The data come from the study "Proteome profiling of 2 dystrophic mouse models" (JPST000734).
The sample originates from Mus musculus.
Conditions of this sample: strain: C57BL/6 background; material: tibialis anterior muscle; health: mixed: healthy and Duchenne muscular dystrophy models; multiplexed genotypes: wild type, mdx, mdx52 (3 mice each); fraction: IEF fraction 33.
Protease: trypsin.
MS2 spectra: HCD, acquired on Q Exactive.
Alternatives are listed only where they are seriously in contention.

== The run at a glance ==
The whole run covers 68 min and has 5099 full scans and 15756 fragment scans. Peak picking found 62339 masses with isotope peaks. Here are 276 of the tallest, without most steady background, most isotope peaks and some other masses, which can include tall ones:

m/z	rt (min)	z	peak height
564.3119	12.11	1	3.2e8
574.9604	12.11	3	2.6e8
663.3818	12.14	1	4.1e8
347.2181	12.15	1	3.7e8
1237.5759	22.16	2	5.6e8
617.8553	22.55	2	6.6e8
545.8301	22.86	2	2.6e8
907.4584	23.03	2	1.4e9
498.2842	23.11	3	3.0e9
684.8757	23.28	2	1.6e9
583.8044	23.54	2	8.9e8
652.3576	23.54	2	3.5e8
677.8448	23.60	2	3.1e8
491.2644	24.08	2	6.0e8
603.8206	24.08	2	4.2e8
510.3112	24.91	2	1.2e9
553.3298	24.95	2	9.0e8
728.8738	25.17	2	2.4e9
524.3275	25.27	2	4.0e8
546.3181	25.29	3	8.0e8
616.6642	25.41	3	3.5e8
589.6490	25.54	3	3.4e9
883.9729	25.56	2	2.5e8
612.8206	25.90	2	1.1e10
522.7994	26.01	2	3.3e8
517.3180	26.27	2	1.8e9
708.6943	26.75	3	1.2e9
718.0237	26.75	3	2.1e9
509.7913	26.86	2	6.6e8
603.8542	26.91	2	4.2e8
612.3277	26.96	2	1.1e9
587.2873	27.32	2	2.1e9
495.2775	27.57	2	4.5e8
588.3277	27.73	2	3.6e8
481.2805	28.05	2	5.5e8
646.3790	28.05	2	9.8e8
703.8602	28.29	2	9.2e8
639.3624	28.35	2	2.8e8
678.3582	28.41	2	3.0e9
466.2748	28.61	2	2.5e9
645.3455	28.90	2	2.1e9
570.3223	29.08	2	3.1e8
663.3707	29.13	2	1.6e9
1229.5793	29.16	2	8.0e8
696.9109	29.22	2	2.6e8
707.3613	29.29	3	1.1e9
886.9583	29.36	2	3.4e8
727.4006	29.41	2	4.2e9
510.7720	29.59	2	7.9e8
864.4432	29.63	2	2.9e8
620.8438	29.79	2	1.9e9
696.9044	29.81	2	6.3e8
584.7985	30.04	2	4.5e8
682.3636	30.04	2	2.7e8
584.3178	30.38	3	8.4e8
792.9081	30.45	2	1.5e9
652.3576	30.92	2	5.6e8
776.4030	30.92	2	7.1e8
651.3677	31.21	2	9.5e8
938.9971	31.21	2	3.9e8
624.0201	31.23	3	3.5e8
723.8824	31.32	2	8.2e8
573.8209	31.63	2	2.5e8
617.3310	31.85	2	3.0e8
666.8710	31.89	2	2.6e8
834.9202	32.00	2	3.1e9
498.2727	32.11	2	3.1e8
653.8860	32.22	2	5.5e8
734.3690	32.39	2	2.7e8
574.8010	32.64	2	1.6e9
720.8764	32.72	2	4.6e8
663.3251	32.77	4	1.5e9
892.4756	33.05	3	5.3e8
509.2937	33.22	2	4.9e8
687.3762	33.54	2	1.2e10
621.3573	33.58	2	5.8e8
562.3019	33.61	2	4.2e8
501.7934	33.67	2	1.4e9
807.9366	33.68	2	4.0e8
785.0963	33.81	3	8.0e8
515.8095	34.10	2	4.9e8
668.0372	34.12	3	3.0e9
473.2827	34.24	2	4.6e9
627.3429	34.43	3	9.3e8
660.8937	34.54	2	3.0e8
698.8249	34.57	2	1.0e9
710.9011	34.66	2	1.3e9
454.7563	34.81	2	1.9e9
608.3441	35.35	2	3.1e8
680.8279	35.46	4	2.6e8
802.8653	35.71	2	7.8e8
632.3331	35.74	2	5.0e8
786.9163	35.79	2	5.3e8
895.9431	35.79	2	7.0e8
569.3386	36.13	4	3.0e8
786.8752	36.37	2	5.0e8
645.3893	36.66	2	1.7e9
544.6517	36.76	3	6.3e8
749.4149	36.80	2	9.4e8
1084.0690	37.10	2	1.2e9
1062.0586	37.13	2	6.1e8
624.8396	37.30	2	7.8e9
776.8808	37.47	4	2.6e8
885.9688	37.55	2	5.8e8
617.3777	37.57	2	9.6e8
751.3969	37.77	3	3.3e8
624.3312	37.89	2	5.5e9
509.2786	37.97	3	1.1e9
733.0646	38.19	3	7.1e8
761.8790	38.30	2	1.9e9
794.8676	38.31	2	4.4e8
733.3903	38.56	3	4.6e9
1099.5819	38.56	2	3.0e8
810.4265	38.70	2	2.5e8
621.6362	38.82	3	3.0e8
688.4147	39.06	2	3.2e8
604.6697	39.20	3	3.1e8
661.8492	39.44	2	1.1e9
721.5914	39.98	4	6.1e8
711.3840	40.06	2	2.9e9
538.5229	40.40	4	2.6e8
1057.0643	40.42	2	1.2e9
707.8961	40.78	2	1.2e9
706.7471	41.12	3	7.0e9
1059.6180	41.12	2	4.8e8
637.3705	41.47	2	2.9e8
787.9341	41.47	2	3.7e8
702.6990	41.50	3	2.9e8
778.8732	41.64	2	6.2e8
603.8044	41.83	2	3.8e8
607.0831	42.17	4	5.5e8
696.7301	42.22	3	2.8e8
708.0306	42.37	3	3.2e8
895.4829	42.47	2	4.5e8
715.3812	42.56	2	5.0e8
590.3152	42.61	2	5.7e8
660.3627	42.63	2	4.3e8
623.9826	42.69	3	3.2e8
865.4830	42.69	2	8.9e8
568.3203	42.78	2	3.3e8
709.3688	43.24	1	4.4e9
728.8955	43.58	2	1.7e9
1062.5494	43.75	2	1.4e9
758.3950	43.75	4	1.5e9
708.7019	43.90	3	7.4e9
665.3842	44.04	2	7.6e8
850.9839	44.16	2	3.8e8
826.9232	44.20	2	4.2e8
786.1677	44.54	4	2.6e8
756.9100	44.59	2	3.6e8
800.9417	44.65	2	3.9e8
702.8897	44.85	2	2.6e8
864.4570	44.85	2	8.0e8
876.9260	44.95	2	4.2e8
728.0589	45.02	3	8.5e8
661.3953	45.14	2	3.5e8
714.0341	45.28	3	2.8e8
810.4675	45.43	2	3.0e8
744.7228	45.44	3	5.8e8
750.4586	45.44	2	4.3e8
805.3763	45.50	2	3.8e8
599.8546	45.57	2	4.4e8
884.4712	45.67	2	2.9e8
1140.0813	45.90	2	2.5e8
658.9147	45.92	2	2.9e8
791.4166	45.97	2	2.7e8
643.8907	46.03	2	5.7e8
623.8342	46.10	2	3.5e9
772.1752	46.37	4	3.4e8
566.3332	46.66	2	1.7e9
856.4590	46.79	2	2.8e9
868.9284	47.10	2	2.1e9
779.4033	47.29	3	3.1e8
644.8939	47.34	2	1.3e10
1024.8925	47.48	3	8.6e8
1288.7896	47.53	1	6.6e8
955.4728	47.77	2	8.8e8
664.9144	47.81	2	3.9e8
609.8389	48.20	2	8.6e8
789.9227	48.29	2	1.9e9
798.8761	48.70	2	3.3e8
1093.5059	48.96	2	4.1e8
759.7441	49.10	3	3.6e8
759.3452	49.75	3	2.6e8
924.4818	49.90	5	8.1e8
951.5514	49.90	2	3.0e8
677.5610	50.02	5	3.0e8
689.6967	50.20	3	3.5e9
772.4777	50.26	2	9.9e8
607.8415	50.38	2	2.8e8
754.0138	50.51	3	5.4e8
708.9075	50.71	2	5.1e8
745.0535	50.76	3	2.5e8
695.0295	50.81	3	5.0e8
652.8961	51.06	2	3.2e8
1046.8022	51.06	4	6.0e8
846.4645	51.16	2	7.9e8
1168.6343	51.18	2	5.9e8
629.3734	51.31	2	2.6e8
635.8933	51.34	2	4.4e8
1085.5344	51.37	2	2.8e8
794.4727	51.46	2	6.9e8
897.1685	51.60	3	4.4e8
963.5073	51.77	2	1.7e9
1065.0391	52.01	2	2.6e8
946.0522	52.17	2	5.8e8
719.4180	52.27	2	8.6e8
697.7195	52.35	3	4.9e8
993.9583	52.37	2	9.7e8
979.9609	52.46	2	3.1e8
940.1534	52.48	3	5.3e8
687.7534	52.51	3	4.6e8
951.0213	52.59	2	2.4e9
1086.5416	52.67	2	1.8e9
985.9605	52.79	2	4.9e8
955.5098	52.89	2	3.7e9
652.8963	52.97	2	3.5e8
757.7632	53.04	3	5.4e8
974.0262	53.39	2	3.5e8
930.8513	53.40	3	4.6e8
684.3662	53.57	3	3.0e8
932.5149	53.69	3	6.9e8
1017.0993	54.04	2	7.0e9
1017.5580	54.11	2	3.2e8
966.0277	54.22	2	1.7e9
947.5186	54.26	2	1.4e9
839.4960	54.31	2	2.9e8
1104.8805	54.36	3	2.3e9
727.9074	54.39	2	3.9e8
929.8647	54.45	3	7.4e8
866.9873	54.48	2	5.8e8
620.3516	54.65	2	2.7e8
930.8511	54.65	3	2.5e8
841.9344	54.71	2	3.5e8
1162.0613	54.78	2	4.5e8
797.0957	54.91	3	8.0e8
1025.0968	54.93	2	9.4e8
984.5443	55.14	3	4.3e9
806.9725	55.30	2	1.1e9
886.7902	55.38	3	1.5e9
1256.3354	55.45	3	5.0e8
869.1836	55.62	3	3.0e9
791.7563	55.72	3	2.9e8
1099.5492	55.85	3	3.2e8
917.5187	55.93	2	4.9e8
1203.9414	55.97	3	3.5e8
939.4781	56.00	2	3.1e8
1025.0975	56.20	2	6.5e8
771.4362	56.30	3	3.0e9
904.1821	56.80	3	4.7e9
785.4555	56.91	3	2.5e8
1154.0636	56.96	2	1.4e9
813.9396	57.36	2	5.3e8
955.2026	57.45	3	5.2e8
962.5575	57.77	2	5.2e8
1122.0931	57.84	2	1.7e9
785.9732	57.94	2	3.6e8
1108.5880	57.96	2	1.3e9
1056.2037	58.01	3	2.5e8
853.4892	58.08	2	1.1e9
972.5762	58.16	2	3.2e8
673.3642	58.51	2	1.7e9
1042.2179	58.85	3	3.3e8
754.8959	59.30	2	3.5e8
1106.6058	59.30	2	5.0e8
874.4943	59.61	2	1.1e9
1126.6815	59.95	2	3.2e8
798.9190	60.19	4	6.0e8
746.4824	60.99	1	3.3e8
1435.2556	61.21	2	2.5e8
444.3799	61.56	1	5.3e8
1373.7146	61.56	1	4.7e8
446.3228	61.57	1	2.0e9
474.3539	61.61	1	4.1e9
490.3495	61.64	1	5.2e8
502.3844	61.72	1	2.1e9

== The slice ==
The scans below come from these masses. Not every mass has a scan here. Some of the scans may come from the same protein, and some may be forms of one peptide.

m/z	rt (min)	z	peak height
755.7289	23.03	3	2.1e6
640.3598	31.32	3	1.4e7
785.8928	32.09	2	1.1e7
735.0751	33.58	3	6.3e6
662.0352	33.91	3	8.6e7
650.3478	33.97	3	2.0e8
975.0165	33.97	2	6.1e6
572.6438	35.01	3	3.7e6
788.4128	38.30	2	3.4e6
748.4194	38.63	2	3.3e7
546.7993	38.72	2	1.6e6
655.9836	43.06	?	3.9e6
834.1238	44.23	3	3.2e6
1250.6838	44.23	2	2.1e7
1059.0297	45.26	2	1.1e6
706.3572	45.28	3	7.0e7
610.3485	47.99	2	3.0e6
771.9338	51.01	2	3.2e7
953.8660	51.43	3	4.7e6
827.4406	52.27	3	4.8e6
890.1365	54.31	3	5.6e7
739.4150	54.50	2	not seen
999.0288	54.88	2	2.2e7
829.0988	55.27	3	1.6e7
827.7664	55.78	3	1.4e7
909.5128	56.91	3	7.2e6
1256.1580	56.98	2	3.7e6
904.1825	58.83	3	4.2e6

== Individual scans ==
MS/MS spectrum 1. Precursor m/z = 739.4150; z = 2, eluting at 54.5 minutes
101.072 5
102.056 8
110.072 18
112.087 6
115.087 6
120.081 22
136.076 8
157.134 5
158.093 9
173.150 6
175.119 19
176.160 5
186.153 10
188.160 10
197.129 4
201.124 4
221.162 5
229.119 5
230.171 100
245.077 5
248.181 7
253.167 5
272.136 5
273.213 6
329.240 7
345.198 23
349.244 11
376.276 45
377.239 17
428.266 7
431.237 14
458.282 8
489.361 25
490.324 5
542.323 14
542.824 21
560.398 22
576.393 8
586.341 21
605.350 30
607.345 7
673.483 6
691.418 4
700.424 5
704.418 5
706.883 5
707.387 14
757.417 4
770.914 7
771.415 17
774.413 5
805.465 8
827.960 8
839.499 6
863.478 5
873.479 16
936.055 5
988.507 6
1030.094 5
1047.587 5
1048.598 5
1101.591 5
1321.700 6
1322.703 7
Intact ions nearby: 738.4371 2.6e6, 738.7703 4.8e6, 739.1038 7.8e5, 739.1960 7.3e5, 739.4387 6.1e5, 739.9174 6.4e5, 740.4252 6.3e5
Putative peptide: [TMT6plex]-FLDVTLEAAGGR
Confidence: 99%
Source protein: Kelch-like protein 21 (Klhl21, Q3U410)
Ions assigned: imm E = 102.056; imm R-17 = 112.087; imm F = 120.081; y1-17 = 158.093; y1 = 175.119; cleaved tag = 230.171; y3-17 = 272.136; a1 = 349.244; b1 = 377.239; y5 = 431.237; b2 = 490.324; b3 = 605.350; b4 = 704.418; y8 = 774.413; b5 = 805.465; y9 = 873.479; y10 = 988.507; b7 = 1047.587; b7 iso1 = 1048.598; y11 = 1101.591

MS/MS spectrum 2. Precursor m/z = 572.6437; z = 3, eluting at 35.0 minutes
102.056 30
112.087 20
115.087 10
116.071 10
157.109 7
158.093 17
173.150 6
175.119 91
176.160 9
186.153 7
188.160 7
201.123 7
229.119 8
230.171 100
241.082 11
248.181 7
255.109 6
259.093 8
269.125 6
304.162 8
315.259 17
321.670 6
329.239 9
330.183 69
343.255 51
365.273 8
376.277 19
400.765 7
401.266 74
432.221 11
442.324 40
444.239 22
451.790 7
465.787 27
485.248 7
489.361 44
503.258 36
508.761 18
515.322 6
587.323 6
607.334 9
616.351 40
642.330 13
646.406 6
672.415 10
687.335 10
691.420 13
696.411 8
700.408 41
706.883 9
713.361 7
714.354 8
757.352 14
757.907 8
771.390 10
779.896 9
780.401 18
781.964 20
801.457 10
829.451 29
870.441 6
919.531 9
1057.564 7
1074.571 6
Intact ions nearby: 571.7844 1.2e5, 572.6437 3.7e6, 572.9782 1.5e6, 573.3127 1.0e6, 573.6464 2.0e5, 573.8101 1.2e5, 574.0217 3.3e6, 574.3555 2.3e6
Putative peptide: [TMT6plex]-LVEEELDRAQER
Confidence: 99%
Source protein: Tropomyosin alpha-1 chain (Tpm1, P58771) (or a close relative)
Ions assigned: imm E = 102.056; imm R-17 = 112.087; y1-18 = 157.109; y1-17 = 158.093; y1 = 175.119; VE-28 internal = 201.123; VE internal = 229.119; cleaved tag = 230.171; EE-18 internal = 241.082; EE internal = 259.093; y2 = 304.162; a1 = 315.259; y5-17(2+) = 321.670; y5(2+) = 330.183; b1 = 343.255; y3 = 432.221; b2 = 442.324; y7(2+) = 444.239; y4-18 = 485.248; y4 = 503.258; y8(2+) = 508.761; b8(2+) = 607.334; y5-17 = 642.330; a4 = 672.415; y11(2+) = 687.335; b4 = 700.408; b10(2+) = 706.883; y6-17 = 757.352; a5 = 801.457; b5 = 829.451; y7-17 = 870.441; b7 = 1057.564

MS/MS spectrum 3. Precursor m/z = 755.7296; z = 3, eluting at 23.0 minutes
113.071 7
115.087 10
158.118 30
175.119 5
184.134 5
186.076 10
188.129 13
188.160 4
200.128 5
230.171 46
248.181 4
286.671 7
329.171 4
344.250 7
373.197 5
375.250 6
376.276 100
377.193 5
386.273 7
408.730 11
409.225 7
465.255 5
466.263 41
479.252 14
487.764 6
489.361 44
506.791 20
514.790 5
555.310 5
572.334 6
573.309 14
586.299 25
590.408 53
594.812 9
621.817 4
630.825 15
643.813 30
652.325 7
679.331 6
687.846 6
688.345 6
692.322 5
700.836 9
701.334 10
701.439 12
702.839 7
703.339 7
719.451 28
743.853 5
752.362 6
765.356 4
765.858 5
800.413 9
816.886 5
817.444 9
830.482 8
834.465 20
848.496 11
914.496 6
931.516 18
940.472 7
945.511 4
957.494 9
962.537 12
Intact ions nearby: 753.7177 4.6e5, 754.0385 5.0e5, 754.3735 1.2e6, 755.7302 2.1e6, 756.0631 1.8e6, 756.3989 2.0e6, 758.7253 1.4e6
Putative peptide: [TMT6plex]-RGETSGR[Deamidated]VDDNEETIK[TMT6plex]
Confidence: 90%
Source protein: Adenylate kinase isoenzyme 1 (Ak1, Q9R0Y5)
Ions assigned: cleaved tag = 230.171; b3(2+) = 286.671; y1 = 376.276; b1 = 386.273; b6(2+) = 409.225; b7-17(2+) = 479.252; b7(2+) = 487.764; y2 = 489.361; b3-17 = 555.310; b3 = 572.334; b9-17(2+) = 586.299; y3 = 590.408; b9(2+) = 594.812; b10-17(2+) = 643.813; b10(2+) = 652.325; b11-17(2+) = 700.836; b11-17(2+) iso1 = 701.334; y4-18 = 701.439; y4 = 719.451; b12-17(2+) = 765.356; b12-17(2+) iso1 = 765.858; b6-17 = 800.413; b6 = 817.444; y5-18 = 830.482; y5 = 848.496; y15(2+) = 940.472; y6-17 = 945.511; b7-17 = 957.494; y6 = 962.537

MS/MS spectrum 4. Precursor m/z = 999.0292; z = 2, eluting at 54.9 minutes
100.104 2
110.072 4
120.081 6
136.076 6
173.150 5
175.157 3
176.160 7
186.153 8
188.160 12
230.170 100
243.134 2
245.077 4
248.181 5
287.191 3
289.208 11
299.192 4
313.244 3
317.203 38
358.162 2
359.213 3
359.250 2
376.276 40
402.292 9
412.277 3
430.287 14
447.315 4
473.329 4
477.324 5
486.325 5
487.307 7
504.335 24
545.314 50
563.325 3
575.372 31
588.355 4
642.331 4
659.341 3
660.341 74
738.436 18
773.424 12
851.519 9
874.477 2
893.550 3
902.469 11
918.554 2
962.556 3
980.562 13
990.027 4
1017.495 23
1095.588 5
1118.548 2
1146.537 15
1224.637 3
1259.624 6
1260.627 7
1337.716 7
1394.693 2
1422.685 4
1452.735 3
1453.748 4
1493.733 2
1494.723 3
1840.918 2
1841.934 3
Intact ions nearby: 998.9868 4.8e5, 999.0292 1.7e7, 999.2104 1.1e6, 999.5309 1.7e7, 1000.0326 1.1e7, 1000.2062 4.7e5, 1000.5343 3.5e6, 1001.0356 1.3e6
Putative peptide: [TMT6plex]-SIDDLEDELYAQK[TMT6plex]
Confidence: 99%
Source protein: Tropomyosin alpha-1 chain (Tpm1, P58771)
Ions assigned: imm Y = 136.076; cleaved tag = 230.170; LE internal = 243.134; ED internal = 245.077; a1 = 289.208; b1 = 317.203; DLE internal = 358.162; y1-17 = 359.250; y1 = 376.276; a2 = 402.292; b2-18 = 412.277; b2 = 430.287; y2-18 = 486.325; y2-17 = 487.307; y2 = 504.335; b3 = 545.314; y3 = 575.372; b4-18 = 642.331; b4 = 660.341; y4 = 738.436; b5 = 773.424; y5 = 851.519; a6 = 874.477; b6 = 902.469; y6-18 = 962.556; y6 = 980.562; precursor-18(2+) = 990.027; b7 = 1017.495; y7 = 1095.588; a8 = 1118.548; b8 = 1146.537; y8 = 1224.637; b9 = 1259.624; b9 iso1 = 1260.627; y9 = 1337.716; a10 = 1394.693; b10 = 1422.685; y10 = 1452.735; y10 iso1 = 1453.748; b11 = 1493.733

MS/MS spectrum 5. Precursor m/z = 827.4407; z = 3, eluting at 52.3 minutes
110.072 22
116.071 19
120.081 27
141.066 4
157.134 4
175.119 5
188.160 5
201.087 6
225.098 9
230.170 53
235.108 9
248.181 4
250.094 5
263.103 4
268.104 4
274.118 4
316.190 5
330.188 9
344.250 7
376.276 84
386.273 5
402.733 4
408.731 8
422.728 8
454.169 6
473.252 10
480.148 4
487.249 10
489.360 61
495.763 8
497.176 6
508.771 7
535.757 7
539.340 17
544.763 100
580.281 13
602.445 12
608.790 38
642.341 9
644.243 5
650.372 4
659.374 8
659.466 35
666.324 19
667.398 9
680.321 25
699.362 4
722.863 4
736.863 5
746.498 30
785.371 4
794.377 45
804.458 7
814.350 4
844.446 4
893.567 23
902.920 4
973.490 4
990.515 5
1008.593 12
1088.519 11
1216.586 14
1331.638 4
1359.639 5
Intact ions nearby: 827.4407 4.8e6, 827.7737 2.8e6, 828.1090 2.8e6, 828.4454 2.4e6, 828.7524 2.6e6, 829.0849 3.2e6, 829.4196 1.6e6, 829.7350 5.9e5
Putative peptide: [TMT6plex]-RSGEGQEDAGE[Methyl]LDFSGLLK[TMT6plex]
Confidence: 90%
Source protein: Myosin-binding protein C, slow-type (Mybpc1, Q6P6L5)
Ions assigned: imm F = 120.081; GE[Methyl] internal = 201.087; cleaved tag = 230.170; FS internal = 235.108; DF internal = 263.103; b4(2+) = 330.188; y1 = 376.276; b1 = 386.273; b6(2+) = 422.728; b7(2+) = 487.249; y2 = 489.360; b8-18(2+) = 535.757; b8(2+) = 544.763; b9(2+) = 580.281; y3 = 602.445; b10(2+) = 608.790; b4-17 = 642.341; b4 = 659.374; y4 = 659.466; b11(2+) = 680.321; b5-17 = 699.362; b12(2+) = 736.863; y5 = 746.498; b13-18(2+) = 785.371; b13(2+) = 794.377; b6 = 844.446; y6 = 893.567; b15-17(2+) = 902.920; b7 = 973.490; y7 = 1008.593; b8 = 1088.519; b10 = 1216.586; a11 = 1331.638; b11 = 1359.639

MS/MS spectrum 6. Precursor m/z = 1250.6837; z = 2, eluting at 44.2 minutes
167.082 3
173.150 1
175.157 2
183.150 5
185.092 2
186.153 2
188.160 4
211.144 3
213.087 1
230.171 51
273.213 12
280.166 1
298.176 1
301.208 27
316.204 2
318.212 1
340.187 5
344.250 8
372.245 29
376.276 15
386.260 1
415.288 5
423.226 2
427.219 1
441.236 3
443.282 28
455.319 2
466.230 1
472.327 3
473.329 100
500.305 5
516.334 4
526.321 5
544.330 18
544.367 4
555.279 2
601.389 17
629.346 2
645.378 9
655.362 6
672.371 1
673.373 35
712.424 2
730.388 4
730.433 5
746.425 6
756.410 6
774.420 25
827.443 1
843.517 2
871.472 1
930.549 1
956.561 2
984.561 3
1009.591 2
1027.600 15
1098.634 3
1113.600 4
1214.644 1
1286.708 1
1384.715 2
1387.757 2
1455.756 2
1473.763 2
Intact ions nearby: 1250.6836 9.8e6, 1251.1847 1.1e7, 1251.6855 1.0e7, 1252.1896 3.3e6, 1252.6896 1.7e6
Putative peptide: [TMT6plex]-AAATETPIETSTAPSLEGAPK[TMT6plex]
Confidence: 99%
Source protein: Nascent polypeptide-associated complex subunit alpha, muscle-specific form (Naca, P70670)
Ions assigned: PS-18 internal = 167.082; PI-28 internal = 183.150; PS internal = 185.092; PI internal = 211.144; cleaved tag = 230.171; a1 = 273.213; PSL-18 internal = 280.166; PSL internal = 298.176; b1 = 301.208; PIE internal = 340.187; a2 = 344.250; b2 = 372.245; y1 = 376.276; a3 = 415.288; PSLE internal = 427.219; ETPI internal = 441.236; b3 = 443.282; y2-18 = 455.319; y2 = 473.329; a4 = 516.334; b4-18 = 526.321; b4 = 544.330; y3 = 544.367; PSLEGA internal = 555.279; y4 = 601.389; a5 = 645.378; b5-18 = 655.362; b5 = 673.373; y5-18 = 712.424; y5 = 730.433; a6 = 746.425; b6-18 = 756.410; b6 = 774.420; y6 = 843.517; b7 = 871.472; y7 = 930.549; a8 = 956.561; b8 = 984.561; y8-18 = 1009.591; y8 = 1027.600; y9 = 1098.634; b9 = 1113.600; b10 = 1214.644; y11 = 1286.708; b12-18 = 1384.715; y12 = 1387.757; b13-18 = 1455.756; b13 = 1473.763

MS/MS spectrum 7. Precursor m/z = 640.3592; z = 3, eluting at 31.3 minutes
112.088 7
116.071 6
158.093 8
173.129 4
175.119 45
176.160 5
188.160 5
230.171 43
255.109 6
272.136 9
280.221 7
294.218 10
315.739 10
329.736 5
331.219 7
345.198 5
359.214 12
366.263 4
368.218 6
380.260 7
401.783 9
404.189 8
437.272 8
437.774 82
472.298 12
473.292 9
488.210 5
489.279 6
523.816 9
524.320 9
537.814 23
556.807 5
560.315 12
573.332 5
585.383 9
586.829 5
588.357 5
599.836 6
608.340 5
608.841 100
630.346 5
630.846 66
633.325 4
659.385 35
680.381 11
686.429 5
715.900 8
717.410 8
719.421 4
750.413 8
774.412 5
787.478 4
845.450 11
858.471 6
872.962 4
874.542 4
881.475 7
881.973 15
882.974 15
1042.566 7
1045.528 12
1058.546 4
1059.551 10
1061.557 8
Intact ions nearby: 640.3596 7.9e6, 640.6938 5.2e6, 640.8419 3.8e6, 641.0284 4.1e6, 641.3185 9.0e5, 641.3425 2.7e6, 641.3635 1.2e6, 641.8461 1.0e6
Putative peptide: [TMT6plex]-K[TMT6plex]ATDAEADVASLNR
Confidence: 99%
Source protein: Tropomyosin alpha-1 chain (Tpm1, P58771) (or a close relative)
Ions assigned: imm R-17 = 112.088; y1-17 = 158.093; y1 = 175.119; cleaved tag = 230.171; y2-17 = 272.136; b1(2+) = 294.218; b2(2+) = 329.736; b3(2+) = 380.260; b4(2+) = 437.774; b5(2+) = 473.292; y4 = 489.279; b6(2+) = 537.814; y5 = 560.315; b7(2+) = 573.332; b8(2+) = 630.846; y6 = 659.385; b9(2+) = 680.381; b10(2+) = 715.900; b11-18(2+) = 750.413; y7 = 774.412; y8 = 845.450; b4 = 874.542; y10 = 1045.528

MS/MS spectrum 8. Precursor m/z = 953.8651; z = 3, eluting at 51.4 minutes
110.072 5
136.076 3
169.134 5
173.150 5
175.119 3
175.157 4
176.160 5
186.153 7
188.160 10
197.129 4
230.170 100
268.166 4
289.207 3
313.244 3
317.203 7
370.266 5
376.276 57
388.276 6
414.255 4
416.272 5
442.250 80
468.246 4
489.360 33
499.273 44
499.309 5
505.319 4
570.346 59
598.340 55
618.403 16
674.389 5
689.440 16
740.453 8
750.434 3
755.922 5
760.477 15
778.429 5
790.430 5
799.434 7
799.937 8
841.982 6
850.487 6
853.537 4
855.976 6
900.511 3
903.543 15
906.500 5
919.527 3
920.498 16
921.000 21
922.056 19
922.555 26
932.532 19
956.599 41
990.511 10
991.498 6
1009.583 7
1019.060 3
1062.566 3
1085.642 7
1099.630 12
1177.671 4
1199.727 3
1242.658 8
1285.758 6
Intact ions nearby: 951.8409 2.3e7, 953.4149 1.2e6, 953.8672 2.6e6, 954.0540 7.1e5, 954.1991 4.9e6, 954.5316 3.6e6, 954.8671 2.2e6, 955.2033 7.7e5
Putative peptide: [TMT6plex]-PDGVPM[Oxidation]PDK[TMT6plex]YSLEPVAAELK[TMT6plex]
Confidence: 90%
Not ruled out: [TMT6plex]-PDGVP[Oxidation]MPDK[TMT6plex]YSLEPVAAELK[TMT6plex] [5%]
Source protein: Phosphoglycerate kinase 1 (Pgk1, P09411)
Ions assigned for the first candidate: imm Y = 136.076; VP-28 internal = 169.134; VP internal = 197.129; cleaved tag = 230.170; PVA internal = 268.166; y1 = 376.276; a2 = 414.255; b2 = 442.250; PVAAE internal = 468.246; y2 = 489.360; b3 = 499.273; a4 = 570.346; b4 = 598.340; y3 = 618.403; y4 = 689.440; y5 = 760.477; b6-64 = 778.429; y12(2+) = 903.543; precursor-64(3+) = 932.532; y7 = 956.599; b8-64 = 990.511; y14(2+) = 1009.583; y8 = 1085.642; b19(2+) = 1242.658; y10 = 1285.758

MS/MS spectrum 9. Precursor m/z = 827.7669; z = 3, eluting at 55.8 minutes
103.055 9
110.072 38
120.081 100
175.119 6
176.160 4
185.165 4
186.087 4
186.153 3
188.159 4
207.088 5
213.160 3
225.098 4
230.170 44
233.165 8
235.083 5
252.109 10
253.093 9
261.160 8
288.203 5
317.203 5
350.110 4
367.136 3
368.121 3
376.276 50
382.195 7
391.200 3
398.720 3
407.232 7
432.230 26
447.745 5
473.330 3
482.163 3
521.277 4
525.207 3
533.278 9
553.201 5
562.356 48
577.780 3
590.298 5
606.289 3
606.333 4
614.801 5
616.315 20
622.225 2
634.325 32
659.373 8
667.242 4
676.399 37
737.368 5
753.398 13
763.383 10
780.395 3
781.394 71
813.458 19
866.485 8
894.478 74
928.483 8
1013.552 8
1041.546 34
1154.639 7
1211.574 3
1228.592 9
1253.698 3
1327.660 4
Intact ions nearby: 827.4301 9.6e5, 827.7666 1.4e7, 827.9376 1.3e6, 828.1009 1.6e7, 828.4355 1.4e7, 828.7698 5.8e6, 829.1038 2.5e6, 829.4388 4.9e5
Putative peptide: [TMT6plex]-SDTTFLFLVGQDDHNWK[TMT6plex]
Confidence: 99%
Source protein: Acyl-coenzyme A thioesterase 2, mitochondrial (Acot2, Q9QYR9) (or a close relative)
Ions assigned: imm H = 110.072; imm F = 120.081; LV-28 internal = 185.165; GQ internal = 186.087; LV internal = 213.160; DH-28 internal = 225.098; cleaved tag = 230.170; FL-28 internal = 233.165; HN internal = 252.109; DH internal = 253.093; FL internal = 261.160; b1 = 317.203; DHN internal = 367.136; DDH internal = 368.121; y1 = 376.276; y4-17(2+) = 398.720; y4(2+) = 407.232; b2 = 432.230; DDHN internal = 482.163; b3 = 533.278; y2 = 562.356; y7-17(2+) = 577.780; y8-17(2+) = 606.289; a4 = 606.333; y8(2+) = 614.801; b4-18 = 616.315; b4 = 634.325; y3-17 = 659.373; y3 = 676.399; a5 = 753.398; b5-18 = 763.383; b5 = 781.394; y4 = 813.458; a6 = 866.485; b6 = 894.478; y5 = 928.483; a7 = 1013.552; b7 = 1041.546; b8 = 1154.639; y8-17 = 1211.574; y8 = 1228.592; b9 = 1253.698; y9 = 1327.660

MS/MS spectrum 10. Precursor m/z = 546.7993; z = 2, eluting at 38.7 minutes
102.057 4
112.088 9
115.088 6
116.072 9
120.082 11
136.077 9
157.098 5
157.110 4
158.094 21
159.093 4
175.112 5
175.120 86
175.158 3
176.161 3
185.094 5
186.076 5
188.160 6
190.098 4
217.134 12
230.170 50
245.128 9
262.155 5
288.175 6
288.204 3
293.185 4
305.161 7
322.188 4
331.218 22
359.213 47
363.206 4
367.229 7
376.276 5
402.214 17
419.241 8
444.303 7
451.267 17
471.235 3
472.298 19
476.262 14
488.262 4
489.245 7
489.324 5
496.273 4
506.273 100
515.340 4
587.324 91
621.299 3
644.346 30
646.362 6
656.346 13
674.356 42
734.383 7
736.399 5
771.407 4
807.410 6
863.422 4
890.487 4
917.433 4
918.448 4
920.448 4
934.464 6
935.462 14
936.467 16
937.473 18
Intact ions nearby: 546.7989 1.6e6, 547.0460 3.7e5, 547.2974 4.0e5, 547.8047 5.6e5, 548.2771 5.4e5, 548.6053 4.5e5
Putative peptide: [TMT6plex]-ELDSPFR
Confidence: 99%
Source protein: Protein PHTF2 (Phtf2, Q8CB19)
Ions assigned: imm E = 102.057; imm R-17 = 112.088; imm F = 120.082; SP-28 internal = 157.098; y1-18 = 157.110; y1-17 = 158.094; y1 = 175.120; SP internal = 185.094; cleaved tag = 230.170; y4-17(2+) = 245.128; y2-17 = 305.161; y2 = 322.188; a1 = 331.218; b1 = 359.213; y3-17 = 402.214; y3 = 419.241; a2 = 444.303; b2 = 472.298; y4-18 = 488.262; y4-17 = 489.245; y4 = 506.273; b3 = 587.324; y5 = 621.299; a4 = 646.362; b4-18 = 656.346; b4 = 674.356; y6 = 734.383; b5 = 771.407

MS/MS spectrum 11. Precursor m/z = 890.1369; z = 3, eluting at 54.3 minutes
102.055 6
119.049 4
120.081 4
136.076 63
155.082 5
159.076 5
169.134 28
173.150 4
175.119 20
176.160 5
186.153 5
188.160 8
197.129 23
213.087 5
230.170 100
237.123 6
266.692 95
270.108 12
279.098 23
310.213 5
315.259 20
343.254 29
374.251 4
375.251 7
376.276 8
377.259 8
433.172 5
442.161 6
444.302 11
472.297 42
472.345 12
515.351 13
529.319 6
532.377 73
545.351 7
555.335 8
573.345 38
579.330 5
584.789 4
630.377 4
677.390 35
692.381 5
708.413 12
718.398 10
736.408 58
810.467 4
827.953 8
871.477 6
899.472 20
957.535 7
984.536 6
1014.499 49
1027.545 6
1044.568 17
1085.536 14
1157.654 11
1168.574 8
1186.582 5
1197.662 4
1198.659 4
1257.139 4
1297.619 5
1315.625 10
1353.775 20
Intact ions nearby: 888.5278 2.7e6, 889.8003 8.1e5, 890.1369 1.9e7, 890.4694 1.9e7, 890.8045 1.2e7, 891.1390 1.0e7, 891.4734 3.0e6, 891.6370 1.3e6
Putative peptide: [TMT6plex]-LETYYN[Deamidated]ATEPVISFYDK[TMT6plex]R
Confidence: 99%
Source protein: Adenylate kinase isoenzyme 1 (Ak1, Q9R0Y5)
Ions assigned: imm E = 102.055; imm F = 120.081; imm Y = 136.076; PV-28 internal = 169.134; y1 = 175.119; PV internal = 197.129; cleaved tag = 230.170; y2(2+) = 266.692; YN[Deamidated] internal = 279.098; PVI internal = 310.213; a1 = 315.259; b1 = 343.254; YYN[Deamidated] internal = 442.161; a2 = 444.302; b2 = 472.297; y2-17 = 515.351; y2 = 532.377; a3 = 545.351; b3-18 = 555.335; b3 = 573.345; y7(2+) = 579.330; y3-17 = 630.377; y9(2+) = 677.390; a4 = 708.413; b4-18 = 718.398; b4 = 736.408; y4 = 810.467; y12(2+) = 827.953; a5 = 871.477; b5 = 899.472; y5 = 957.535; b6 = 1014.499; y6-17 = 1027.545; y6 = 1044.568; b7 = 1085.536; y7 = 1157.654; b8-18 = 1168.574; b8 = 1186.582; b9-18 = 1297.619; b9 = 1315.625; y9 = 1353.775

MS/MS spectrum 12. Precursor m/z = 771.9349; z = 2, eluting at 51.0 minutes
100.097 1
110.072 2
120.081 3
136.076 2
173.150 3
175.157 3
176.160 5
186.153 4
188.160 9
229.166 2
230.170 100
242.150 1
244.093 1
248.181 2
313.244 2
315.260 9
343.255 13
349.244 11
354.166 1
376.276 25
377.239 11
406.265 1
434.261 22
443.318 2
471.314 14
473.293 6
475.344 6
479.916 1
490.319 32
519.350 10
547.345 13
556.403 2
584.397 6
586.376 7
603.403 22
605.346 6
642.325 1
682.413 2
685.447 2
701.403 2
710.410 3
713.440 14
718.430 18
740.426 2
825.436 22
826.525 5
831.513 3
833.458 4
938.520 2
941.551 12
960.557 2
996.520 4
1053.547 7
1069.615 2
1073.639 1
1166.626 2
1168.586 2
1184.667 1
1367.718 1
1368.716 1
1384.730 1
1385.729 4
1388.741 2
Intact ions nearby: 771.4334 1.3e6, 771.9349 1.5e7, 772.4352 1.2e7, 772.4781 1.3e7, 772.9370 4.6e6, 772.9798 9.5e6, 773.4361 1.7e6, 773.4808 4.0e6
Putative peptide: [TMT6plex]-FGIYDIDNK[TMT6plex]
Confidence: 99%
Source protein: Copine-3 (Cpne3, Q8BT60) (or a close relative)
Ions assigned: imm F = 120.081; imm Y = 136.076; cleaved tag = 230.170; a1 = 349.244; y1 = 376.276; b1 = 377.239; a2 = 406.265; b2 = 434.261; y2-17 = 473.293; y2 = 490.319; a3 = 519.350; b3 = 547.345; y3 = 605.346; a4 = 682.413; y4-17 = 701.403; b4 = 710.410; y4 = 718.430; b5 = 825.436; y5 = 833.458; b6 = 938.520; y6 = 996.520; b7 = 1053.547; y8 = 1166.626

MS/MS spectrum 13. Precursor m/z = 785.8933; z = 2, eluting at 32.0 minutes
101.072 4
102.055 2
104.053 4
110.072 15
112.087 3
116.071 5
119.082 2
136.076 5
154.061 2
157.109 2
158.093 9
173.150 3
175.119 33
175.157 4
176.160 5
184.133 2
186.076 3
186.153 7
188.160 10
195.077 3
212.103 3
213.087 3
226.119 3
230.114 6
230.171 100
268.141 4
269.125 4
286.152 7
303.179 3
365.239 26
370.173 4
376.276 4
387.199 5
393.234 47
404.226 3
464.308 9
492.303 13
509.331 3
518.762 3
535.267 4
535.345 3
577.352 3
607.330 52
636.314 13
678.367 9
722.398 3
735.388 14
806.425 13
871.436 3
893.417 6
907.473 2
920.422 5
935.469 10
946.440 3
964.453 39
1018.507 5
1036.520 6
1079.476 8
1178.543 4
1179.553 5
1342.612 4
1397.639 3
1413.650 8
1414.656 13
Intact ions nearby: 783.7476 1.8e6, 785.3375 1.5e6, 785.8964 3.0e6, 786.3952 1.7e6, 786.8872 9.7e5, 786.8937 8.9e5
Putative peptide: [TMT6plex]-YVDAGAETMTQR
Confidence: 99%
Source protein: Adenylate kinase isoenzyme 1 (Ak1, Q9R0Y5)
Ions assigned: imm Q = 101.072; imm E = 102.055; imm M = 104.053; imm R-17 = 112.087; imm Y = 136.076; y1-18 = 157.109; y1-17 = 158.093; y1 = 175.119; TQ-18 internal = 212.103; TQ internal = 230.114; cleaved tag = 230.171; y2-17 = 286.152; y2 = 303.179; a1 = 365.239; y3-17 = 387.199; b1 = 393.234; y3 = 404.226; a2 = 464.308; b2 = 492.303; y4 = 535.267; b3 = 607.330; y5 = 636.314; b4 = 678.367; b5 = 735.388; b6 = 806.425; y8 = 893.417; a7 = 907.473; b7 = 935.469; y9-18 = 946.440; y9 = 964.453; b8-18 = 1018.507; b8 = 1036.520; y10 = 1079.476; y11 = 1178.543; y11 iso1 = 1179.553

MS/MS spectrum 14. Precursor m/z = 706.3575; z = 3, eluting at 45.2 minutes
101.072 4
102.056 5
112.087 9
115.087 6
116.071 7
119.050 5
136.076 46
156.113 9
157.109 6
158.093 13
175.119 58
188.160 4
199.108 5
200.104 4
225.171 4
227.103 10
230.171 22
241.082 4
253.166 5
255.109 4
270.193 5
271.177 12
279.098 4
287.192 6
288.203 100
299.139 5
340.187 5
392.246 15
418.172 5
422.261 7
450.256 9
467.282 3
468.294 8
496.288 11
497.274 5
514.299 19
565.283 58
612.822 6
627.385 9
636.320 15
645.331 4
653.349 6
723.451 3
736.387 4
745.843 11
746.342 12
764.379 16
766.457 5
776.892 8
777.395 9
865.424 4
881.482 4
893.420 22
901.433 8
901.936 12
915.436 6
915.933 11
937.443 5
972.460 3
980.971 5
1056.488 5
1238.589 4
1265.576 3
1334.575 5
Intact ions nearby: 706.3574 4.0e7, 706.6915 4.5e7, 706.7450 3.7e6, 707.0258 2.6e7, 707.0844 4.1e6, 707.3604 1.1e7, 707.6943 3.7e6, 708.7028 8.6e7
Putative peptide: [TMT6plex]-GYN[Deamidated]AQEYYDRIPELR
Confidence: 99%
Source protein: Glycogen phosphorylase, muscle form (Pygm, Q9WUB3)
Ions assigned: imm Q = 101.072; imm E = 102.056; imm R-17 = 112.087; imm Y = 136.076; y1-18 = 157.109; y1-17 = 158.093; y1 = 175.119; PE-28 internal = 199.108; AQ internal = 200.104; PE internal = 227.103; cleaved tag = 230.171; y2-18 = 270.193; y2-17 = 271.177; YN[Deamidated] internal = 279.098; b1 = 287.192; y2 = 288.203; IPE internal = 340.187; y6(2+) = 392.246; a2 = 422.261; b2 = 450.256; y4-18 = 496.288; y4-17 = 497.274; y4 = 514.299; b3 = 565.283; y9(2+) = 612.822; y5 = 627.385; b4 = 636.320; a5 = 736.387; b10(2+) = 745.843; b10(2+) iso1 = 746.342; b5 = 764.379; y6-17 = 766.457; y12(2+) = 776.892; y12(2+) iso1 = 777.395; a6 = 865.424; y7-17 = 881.482; b6 = 893.420; b13(2+) = 915.436; y14(2+) = 915.933; b7 = 1056.488; b9 = 1334.575

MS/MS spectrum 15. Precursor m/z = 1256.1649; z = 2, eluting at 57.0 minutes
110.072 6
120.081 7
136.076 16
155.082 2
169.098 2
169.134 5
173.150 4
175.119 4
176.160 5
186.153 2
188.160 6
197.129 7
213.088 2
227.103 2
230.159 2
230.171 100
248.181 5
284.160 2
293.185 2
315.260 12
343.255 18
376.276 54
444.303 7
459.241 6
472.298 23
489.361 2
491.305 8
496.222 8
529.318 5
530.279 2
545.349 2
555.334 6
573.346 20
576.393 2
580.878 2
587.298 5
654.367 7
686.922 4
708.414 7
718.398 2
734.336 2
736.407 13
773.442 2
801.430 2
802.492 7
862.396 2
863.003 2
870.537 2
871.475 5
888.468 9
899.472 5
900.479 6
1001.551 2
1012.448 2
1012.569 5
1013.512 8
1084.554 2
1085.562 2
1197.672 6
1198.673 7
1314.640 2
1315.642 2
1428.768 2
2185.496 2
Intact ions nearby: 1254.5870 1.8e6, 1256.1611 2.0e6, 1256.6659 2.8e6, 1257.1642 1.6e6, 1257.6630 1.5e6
Compared with scan 11, this peptide measures about 157.07 Da lighter. Shared peaks include scan 11's b1, b2, b3, b4 and b5.
Putative peptide: [TMT6plex]-LETYYNATEPVISFYDK[TMT6plex]
Confidence: 99%
Source protein: Adenylate kinase isoenzyme 1 (Ak1, Q9R0Y5)
Ions assigned: imm F = 120.081; imm Y = 136.076; PV-28 internal = 169.134; PV internal = 197.129; EP internal = 227.103; cleaved tag = 230.171; a1 = 315.260; b1 = 343.255; y1 = 376.276; a2 = 444.303; b2 = 472.298; y2 = 491.305; a3 = 545.349; b3-18 = 555.334; b3 = 573.346; y3 = 654.367; a4 = 708.414; b4-18 = 718.398; b4 = 736.407; y4 = 801.430; a5 = 871.475; y5 = 888.468; b5 = 899.472; y6 = 1001.551; b6 = 1013.512; b7 = 1084.554; b7 iso1 = 1085.562; y8 = 1197.672; y8 iso1 = 1198.673; b9 = 1314.640; b9 iso1 = 1315.642

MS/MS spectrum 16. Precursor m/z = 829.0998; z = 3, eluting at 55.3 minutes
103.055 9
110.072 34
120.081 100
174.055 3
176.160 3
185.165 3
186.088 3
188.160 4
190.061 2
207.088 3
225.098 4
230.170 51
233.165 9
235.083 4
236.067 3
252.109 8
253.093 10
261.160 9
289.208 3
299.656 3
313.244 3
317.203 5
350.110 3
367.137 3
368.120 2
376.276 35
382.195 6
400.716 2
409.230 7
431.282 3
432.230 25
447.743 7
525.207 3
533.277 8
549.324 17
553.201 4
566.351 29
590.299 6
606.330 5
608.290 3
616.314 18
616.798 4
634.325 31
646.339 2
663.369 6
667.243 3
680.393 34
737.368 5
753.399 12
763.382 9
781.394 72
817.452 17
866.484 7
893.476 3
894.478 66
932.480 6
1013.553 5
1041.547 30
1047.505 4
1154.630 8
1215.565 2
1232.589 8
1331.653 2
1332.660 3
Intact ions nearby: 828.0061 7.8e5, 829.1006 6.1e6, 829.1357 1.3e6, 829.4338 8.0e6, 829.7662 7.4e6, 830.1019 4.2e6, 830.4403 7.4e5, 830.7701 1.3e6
Relative to scan 9, this peptide measures about 4.00 Da heavier. Recurring here: scan 9's b2, b3, b4, b5, b6, b7, b8 and y1. Shifted by that mass, divided by the ion's charge: scan 9's y2 to 566.351, y3 to 680.393, y4 to 817.452, y4(2+) to 409.230, y5 to 932.480.
Putative peptide: [TMT6plex]-SDTTFLFLVGQDDHNW[Trp->Kynurenin]K[TMT6plex]
Confidence: 90%
Source protein: Acyl-coenzyme A thioesterase 2, mitochondrial (Acot2, Q9QYR9) (or a close relative)
Ions assigned: imm H = 110.072; imm F = 120.081; GQ internal = 186.088; DH-28 internal = 225.098; cleaved tag = 230.170; FL-28 internal = 233.165; HN internal = 252.109; DH internal = 253.093; FL internal = 261.160; a1 = 289.208; b1 = 317.203; DHN internal = 367.137; DDH internal = 368.120; y1 = 376.276; y4-17(2+) = 400.716; y4(2+) = 409.230; b2 = 432.230; b3 = 533.277; y2-17 = 549.324; y2 = 566.351; a4 = 606.330; y8-17(2+) = 608.290; b4-18 = 616.314; y8(2+) = 616.798; b4 = 634.325; y3-17 = 663.369; y3 = 680.393; a5 = 753.399; b5-18 = 763.382; b5 = 781.394; y4 = 817.452; a6 = 866.484; b6 = 894.478; y5 = 932.480; a7 = 1013.553; b7 = 1041.547; y6 = 1047.505; b8 = 1154.630; y8-17 = 1215.565; y8 = 1232.589; y9 = 1331.653; y9 iso1 = 1332.660

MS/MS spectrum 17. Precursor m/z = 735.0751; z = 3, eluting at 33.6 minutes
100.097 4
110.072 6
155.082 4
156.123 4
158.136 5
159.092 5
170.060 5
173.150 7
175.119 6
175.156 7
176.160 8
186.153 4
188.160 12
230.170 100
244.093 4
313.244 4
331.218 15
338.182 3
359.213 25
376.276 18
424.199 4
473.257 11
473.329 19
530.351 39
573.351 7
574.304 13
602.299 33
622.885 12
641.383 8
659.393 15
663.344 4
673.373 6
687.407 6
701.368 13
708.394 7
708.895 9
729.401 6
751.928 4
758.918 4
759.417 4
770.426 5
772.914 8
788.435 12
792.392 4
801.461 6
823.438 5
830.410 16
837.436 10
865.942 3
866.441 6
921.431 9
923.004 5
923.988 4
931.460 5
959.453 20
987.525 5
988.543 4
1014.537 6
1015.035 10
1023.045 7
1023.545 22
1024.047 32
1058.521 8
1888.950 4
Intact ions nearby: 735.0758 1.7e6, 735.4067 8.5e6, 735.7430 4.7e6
Putative peptide: [TMT6plex]-ENEVEEVK[TMT6plex]EEGPK[TMT6plex]
Confidence: 99%
Source protein: SERPINE1 mRNA-binding protein 1 (Serbp1, Q9CY58)
Ions assigned: GP internal = 155.082; cleaved tag = 230.170; NE internal = 244.093; a1 = 331.218; b1 = 359.213; y1 = 376.276; b2 = 473.257; y2 = 473.329; y3 = 530.351; y6(2+) = 573.351; a3 = 574.304; b3 = 602.299; y7(2+) = 622.885; y4-18 = 641.383; y4 = 659.393; a4 = 673.373; y8(2+) = 687.407; b4 = 701.368; b8(2+) = 708.394; b8(2+) iso1 = 708.895; precursor-17(3+) = 729.401; y9(2+) = 751.928; y5-18 = 770.426; b9(2+) = 772.914; y5 = 788.435; y10(2+) = 801.461; b5 = 830.410; b10(2+) = 837.436; b11(2+) = 865.942; b11(2+) iso1 = 866.441; y12(2+) = 923.004; a6 = 931.460; b6 = 959.453; b7 = 1058.521

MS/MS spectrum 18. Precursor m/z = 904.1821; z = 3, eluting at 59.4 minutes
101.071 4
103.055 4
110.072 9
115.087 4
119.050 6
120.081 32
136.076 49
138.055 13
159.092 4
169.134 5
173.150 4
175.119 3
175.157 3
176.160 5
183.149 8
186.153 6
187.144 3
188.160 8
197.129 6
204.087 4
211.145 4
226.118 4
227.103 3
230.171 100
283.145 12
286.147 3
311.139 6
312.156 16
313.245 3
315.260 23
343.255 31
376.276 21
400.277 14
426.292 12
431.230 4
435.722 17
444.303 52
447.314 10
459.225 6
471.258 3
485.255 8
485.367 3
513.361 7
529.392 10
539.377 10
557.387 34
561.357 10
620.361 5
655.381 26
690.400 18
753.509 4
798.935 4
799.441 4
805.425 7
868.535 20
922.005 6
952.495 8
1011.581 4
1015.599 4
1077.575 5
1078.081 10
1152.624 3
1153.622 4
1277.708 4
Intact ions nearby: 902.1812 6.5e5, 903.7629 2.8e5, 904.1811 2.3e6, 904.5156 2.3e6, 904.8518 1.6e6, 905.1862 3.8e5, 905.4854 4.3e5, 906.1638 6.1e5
Putative peptide: [TMT6plex]-ITLPVDFVTADK[TMT6plex]FDENAK[TMT6plex]
Confidence: 99%
Source protein: Phosphoglycerate kinase 1 (Pgk1, P09411)
Ions assigned: imm F = 120.081; PV-28 internal = 169.134; LP-28 internal = 183.149; PV internal = 197.129; LP internal = 211.145; cleaved tag = 230.171; PVD internal = 312.156; a1 = 315.260; b1 = 343.255; y1 = 376.276; b2-18 = 426.292; b2 = 444.303; y2 = 447.314; PVDF internal = 459.225; a3 = 529.392; b3-18 = 539.377; b3 = 557.387; y3 = 561.357; DK[TMT6plex]F internal = 620.361; y7(2+) = 655.381; y4 = 690.400; b5 = 753.509; y10(2+) = 798.935; y10(2+) iso1 = 799.441; y5 = 805.425; b6 = 868.535; y12(2+) = 922.005; y6 = 952.495; b7 = 1015.599; y15(2+) = 1077.575; y15(2+) iso1 = 1078.081

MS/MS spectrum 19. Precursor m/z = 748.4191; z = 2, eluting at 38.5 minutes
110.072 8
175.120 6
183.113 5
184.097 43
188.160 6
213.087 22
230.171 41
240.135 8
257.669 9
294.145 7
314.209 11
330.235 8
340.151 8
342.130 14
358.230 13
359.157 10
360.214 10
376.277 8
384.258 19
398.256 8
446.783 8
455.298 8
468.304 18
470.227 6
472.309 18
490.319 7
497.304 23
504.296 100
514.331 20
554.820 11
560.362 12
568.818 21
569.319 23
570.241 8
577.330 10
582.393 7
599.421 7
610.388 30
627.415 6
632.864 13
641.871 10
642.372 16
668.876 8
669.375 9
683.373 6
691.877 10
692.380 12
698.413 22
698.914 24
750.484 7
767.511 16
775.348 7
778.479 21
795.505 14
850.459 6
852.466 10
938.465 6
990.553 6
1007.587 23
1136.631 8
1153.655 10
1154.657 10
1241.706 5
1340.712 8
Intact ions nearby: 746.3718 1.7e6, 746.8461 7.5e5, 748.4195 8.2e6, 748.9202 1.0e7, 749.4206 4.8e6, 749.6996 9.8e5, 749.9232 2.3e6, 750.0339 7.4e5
Putative peptide: [TMT6plex]-QRLPAPDEK[Succinyl]I
Confidence: 90%
Source protein: Glycogen phosphorylase, muscle form (Pygm, Q9WUB3)
Ions assigned: cleaved tag = 230.171; a1 = 330.235; PDE internal = 342.130; b1 = 358.230; y2 = 360.214; b5(2+) = 398.256; b6(2+) = 446.783; b2-17 = 497.304; b7(2+) = 504.296; b2 = 514.331; b8(2+) = 568.818; b8(2+) iso1 = 569.319; PDEK[Succinyl] internal = 570.241; a3 = 599.421; b3-17 = 610.388; b3 = 627.415; a5 = 767.511; b5-17 = 778.479; b5 = 795.505; b7-17 = 990.553; b7 = 1007.587; b8 = 1136.631

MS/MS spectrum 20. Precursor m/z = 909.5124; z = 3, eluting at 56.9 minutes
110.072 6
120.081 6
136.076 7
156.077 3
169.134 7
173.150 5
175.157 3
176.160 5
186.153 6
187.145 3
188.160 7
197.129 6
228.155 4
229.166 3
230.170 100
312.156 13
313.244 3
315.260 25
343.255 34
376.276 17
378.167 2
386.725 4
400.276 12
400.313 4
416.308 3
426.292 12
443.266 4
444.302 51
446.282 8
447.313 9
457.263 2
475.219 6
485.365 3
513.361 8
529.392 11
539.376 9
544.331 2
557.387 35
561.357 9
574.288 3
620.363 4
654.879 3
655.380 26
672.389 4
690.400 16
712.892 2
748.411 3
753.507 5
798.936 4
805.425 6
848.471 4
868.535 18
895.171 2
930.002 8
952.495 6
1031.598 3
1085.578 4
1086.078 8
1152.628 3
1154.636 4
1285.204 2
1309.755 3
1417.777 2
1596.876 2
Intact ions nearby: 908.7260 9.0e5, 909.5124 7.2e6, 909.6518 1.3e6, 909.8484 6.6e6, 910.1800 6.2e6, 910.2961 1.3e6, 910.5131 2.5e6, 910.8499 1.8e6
Putative peptide: no confident match

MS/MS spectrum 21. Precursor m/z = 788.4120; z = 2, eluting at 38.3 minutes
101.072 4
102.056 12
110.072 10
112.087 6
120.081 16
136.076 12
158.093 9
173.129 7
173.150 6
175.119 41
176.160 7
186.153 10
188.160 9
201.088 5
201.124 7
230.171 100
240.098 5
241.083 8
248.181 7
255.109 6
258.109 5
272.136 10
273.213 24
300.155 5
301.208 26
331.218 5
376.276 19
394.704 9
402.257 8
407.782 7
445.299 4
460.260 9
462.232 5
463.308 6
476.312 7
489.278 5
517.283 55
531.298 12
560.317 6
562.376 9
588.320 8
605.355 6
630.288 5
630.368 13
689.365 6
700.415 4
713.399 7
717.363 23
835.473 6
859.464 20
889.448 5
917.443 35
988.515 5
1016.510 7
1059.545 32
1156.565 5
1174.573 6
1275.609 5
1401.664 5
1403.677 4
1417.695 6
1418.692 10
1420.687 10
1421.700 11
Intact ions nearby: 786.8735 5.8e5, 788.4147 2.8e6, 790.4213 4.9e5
Putative peptide: not identified

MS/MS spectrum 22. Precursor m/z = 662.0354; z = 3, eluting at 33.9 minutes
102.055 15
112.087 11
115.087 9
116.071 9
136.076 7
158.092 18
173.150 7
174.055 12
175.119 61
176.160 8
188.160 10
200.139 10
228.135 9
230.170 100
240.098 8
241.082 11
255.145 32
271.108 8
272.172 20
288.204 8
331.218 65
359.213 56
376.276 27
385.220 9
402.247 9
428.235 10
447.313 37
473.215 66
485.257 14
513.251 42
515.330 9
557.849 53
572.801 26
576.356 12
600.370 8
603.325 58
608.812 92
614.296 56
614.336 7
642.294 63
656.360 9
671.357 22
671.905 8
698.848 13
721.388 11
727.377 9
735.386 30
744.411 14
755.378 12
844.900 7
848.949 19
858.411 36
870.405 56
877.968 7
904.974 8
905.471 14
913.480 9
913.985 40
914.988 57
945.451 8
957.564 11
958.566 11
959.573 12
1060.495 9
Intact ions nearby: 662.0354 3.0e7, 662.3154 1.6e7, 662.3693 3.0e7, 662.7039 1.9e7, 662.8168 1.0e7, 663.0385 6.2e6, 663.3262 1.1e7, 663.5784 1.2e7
Putative peptide: [TMT6plex]-D[Dehydrated]GEEIDK[TMT6plex]NQINIR
Confidence: 80%
Not ruled out: [TMT6plex]-DGE[Dehydrated]EIDK[TMT6plex]NQINIR [10%]
Source protein: Myosin-binding protein C, slow-type (Mybpc1, Q6P6L5)
Ions assigned for the first candidate: imm E = 102.055; imm R-17 = 112.087; y1-17 = 158.092; y1 = 175.119; cleaved tag = 230.170; y2 = 288.204; y3-17 = 385.220; y3 = 402.247; a3 = 485.257; b3 = 513.251; y4 = 515.330; y7(2+) = 557.849; K[TMT6plex]NQ internal = 600.370; a4 = 614.296; b7(2+) = 614.336; b4 = 642.294; precursor-17(3+) = 656.360; b8(2+) = 671.357; y9(2+) = 671.905; b9(2+) = 735.386; b5 = 755.378; b11(2+) = 848.949; b6 = 870.405

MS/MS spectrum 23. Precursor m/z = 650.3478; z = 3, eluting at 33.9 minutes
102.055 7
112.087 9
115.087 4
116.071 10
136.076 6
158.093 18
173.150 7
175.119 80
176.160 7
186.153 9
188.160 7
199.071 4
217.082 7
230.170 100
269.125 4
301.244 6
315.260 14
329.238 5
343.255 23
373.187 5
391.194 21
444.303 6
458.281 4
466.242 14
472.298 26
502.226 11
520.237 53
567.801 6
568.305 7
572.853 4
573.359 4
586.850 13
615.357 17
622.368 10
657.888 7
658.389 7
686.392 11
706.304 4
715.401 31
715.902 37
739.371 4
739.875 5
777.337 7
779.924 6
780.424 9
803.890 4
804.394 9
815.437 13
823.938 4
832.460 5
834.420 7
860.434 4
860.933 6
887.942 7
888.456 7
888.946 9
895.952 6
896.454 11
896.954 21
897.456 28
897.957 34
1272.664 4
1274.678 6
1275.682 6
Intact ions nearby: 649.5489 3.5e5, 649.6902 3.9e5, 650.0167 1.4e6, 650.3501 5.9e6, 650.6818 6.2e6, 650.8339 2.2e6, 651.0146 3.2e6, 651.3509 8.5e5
Putative peptide: [TMT6plex]-LEE[Methyl]AEK[TMT6plex]AADESER
Confidence: 90%
Source protein: Tropomyosin alpha-1 chain (Tpm1, P58771) (or a close relative)
Ions assigned: imm E = 102.055; imm R-17 = 112.087; y1-17 = 158.093; y1 = 175.119; ES-18 internal = 199.071; ES internal = 217.082; cleaved tag = 230.170; a1 = 315.260; b1 = 343.255; y3-18 = 373.187; y3 = 391.194; a2 = 444.303; b2 = 472.298; y4-18 = 502.226; y4 = 520.237; y8(2+) = 567.801; y8(2+) iso1 = 568.305; b6(2+) = 586.850; b3 = 615.357; b7(2+) = 622.368; b8(2+) = 657.888; b8(2+) iso1 = 658.389; b4 = 686.392; y6 = 706.304; b9(2+) = 715.401; b9(2+) iso1 = 715.902; y11(2+) = 739.371; y11(2+) iso1 = 739.875; y7 = 777.337; b10(2+) = 779.924; b10(2+) iso1 = 780.424; y12(2+) = 803.890; b5 = 815.437

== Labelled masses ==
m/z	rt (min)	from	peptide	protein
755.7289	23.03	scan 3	[TMT6plex]-RGETSGR[Deamidated]VDDNEETIK[TMT6plex]	Ak1
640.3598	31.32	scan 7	[TMT6plex]-K[TMT6plex]ATDAEADVASLNR	Tpm1 (or a close relative)
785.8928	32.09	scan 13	[TMT6plex]-YVDAGAETMTQR	Ak1
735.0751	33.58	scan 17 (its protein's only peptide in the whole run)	[TMT6plex]-ENEVEEVK[TMT6plex]EEGPK[TMT6plex]	Serbp1 (rests on one peptide)
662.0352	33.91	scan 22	[TMT6plex]-D[Dehydrated]GEEIDK[TMT6plex]NQINIR (site uncertain)	Mybpc1
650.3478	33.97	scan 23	[TMT6plex]-LEE[Methyl]AEK[TMT6plex]AADESER	Tpm1 (or a close relative)
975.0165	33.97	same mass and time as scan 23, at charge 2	[TMT6plex]-LEE[Methyl]AEK[TMT6plex]AADESER	Tpm1 (or a close relative)
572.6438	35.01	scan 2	[TMT6plex]-LVEEELDRAQER	Tpm1 (or a close relative)
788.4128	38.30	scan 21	unassigned	-
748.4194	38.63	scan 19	[TMT6plex]-QRLPAPDEK[Succinyl]I	Pygm
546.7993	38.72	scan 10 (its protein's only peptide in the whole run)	[TMT6plex]-ELDSPFR	Phtf2 (rests on one peptide)
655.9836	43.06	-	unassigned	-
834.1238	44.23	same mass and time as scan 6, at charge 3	[TMT6plex]-AAATETPIETSTAPSLEGAPK[TMT6plex]	Naca
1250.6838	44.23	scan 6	[TMT6plex]-AAATETPIETSTAPSLEGAPK[TMT6plex]	Naca
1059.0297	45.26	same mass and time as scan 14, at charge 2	[TMT6plex]-GYN[Deamidated]AQEYYDRIPELR	Pygm
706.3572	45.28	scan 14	[TMT6plex]-GYN[Deamidated]AQEYYDRIPELR	Pygm
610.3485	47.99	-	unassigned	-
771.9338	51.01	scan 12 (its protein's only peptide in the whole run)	[TMT6plex]-FGIYDIDNK[TMT6plex]	Cpne3 (or a close relative) (rests on one peptide)
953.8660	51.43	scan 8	[TMT6plex]-PDGVPM[Oxidation]PDK[TMT6plex]YSLEPVAAELK[TMT6plex] (site uncertain)	Pgk1
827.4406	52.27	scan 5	[TMT6plex]-RSGEGQEDAGE[Methyl]LDFSGLLK[TMT6plex]	Mybpc1
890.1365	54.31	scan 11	[TMT6plex]-LETYYN[Deamidated]ATEPVISFYDK[TMT6plex]R	Ak1
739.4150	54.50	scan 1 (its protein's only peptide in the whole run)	[TMT6plex]-FLDVTLEAAGGR	Klhl21 (rests on one peptide)
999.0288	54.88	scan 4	[TMT6plex]-SIDDLEDELYAQK[TMT6plex]	Tpm1
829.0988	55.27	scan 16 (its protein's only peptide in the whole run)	[TMT6plex]-SDTTFLFLVGQDDHNW[Trp->Kynurenin]K[TMT6plex]	Acot2 (or a close relative) (rests on one peptide)
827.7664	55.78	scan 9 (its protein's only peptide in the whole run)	[TMT6plex]-SDTTFLFLVGQDDHNWK[TMT6plex]	Acot2 (or a close relative) (rests on one peptide)
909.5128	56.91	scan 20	unassigned	-
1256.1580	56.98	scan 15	[TMT6plex]-LETYYNATEPVISFYDK[TMT6plex]	Ak1
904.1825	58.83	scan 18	[TMT6plex]-ITLPVDFVTADK[TMT6plex]FDENAK[TMT6plex]	Pgk1

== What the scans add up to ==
- Scans 2, 4, 7 and 23: 4 peptides of Tropomyosin alpha-1 chain (Tpm1, P58771). These scans cover residues 77-90, 94-105, 113-125 and 252-264 of its 284 residues. 3 of the peptides could also come from a close relative.
- Scans 3, 11, 13 and 15: 4 peptides of Adenylate kinase isoenzyme 1 (Ak1, Q9R0Y5). These scans cover residues 117-128, 132-147 and 150-167 of its 194 residues.
- Scans 5 and 22: 2 peptides of Myosin-binding protein C, slow-type (Mybpc1, Q6P6L5). These scans cover residues 178-196 and 859-871 of its 1124 residues.
- Scans 8 and 18: 2 peptides of Phosphoglycerate kinase 1 (Pgk1, P09411). These scans cover residues 67-86 and 280-297 of its 417 residues.
- Scans 14 and 19: 2 peptides of Glycogen phosphorylase, muscle form (Pygm, Q9WUB3). These scans cover residues 726-740 and 833-842 of its 842 residues.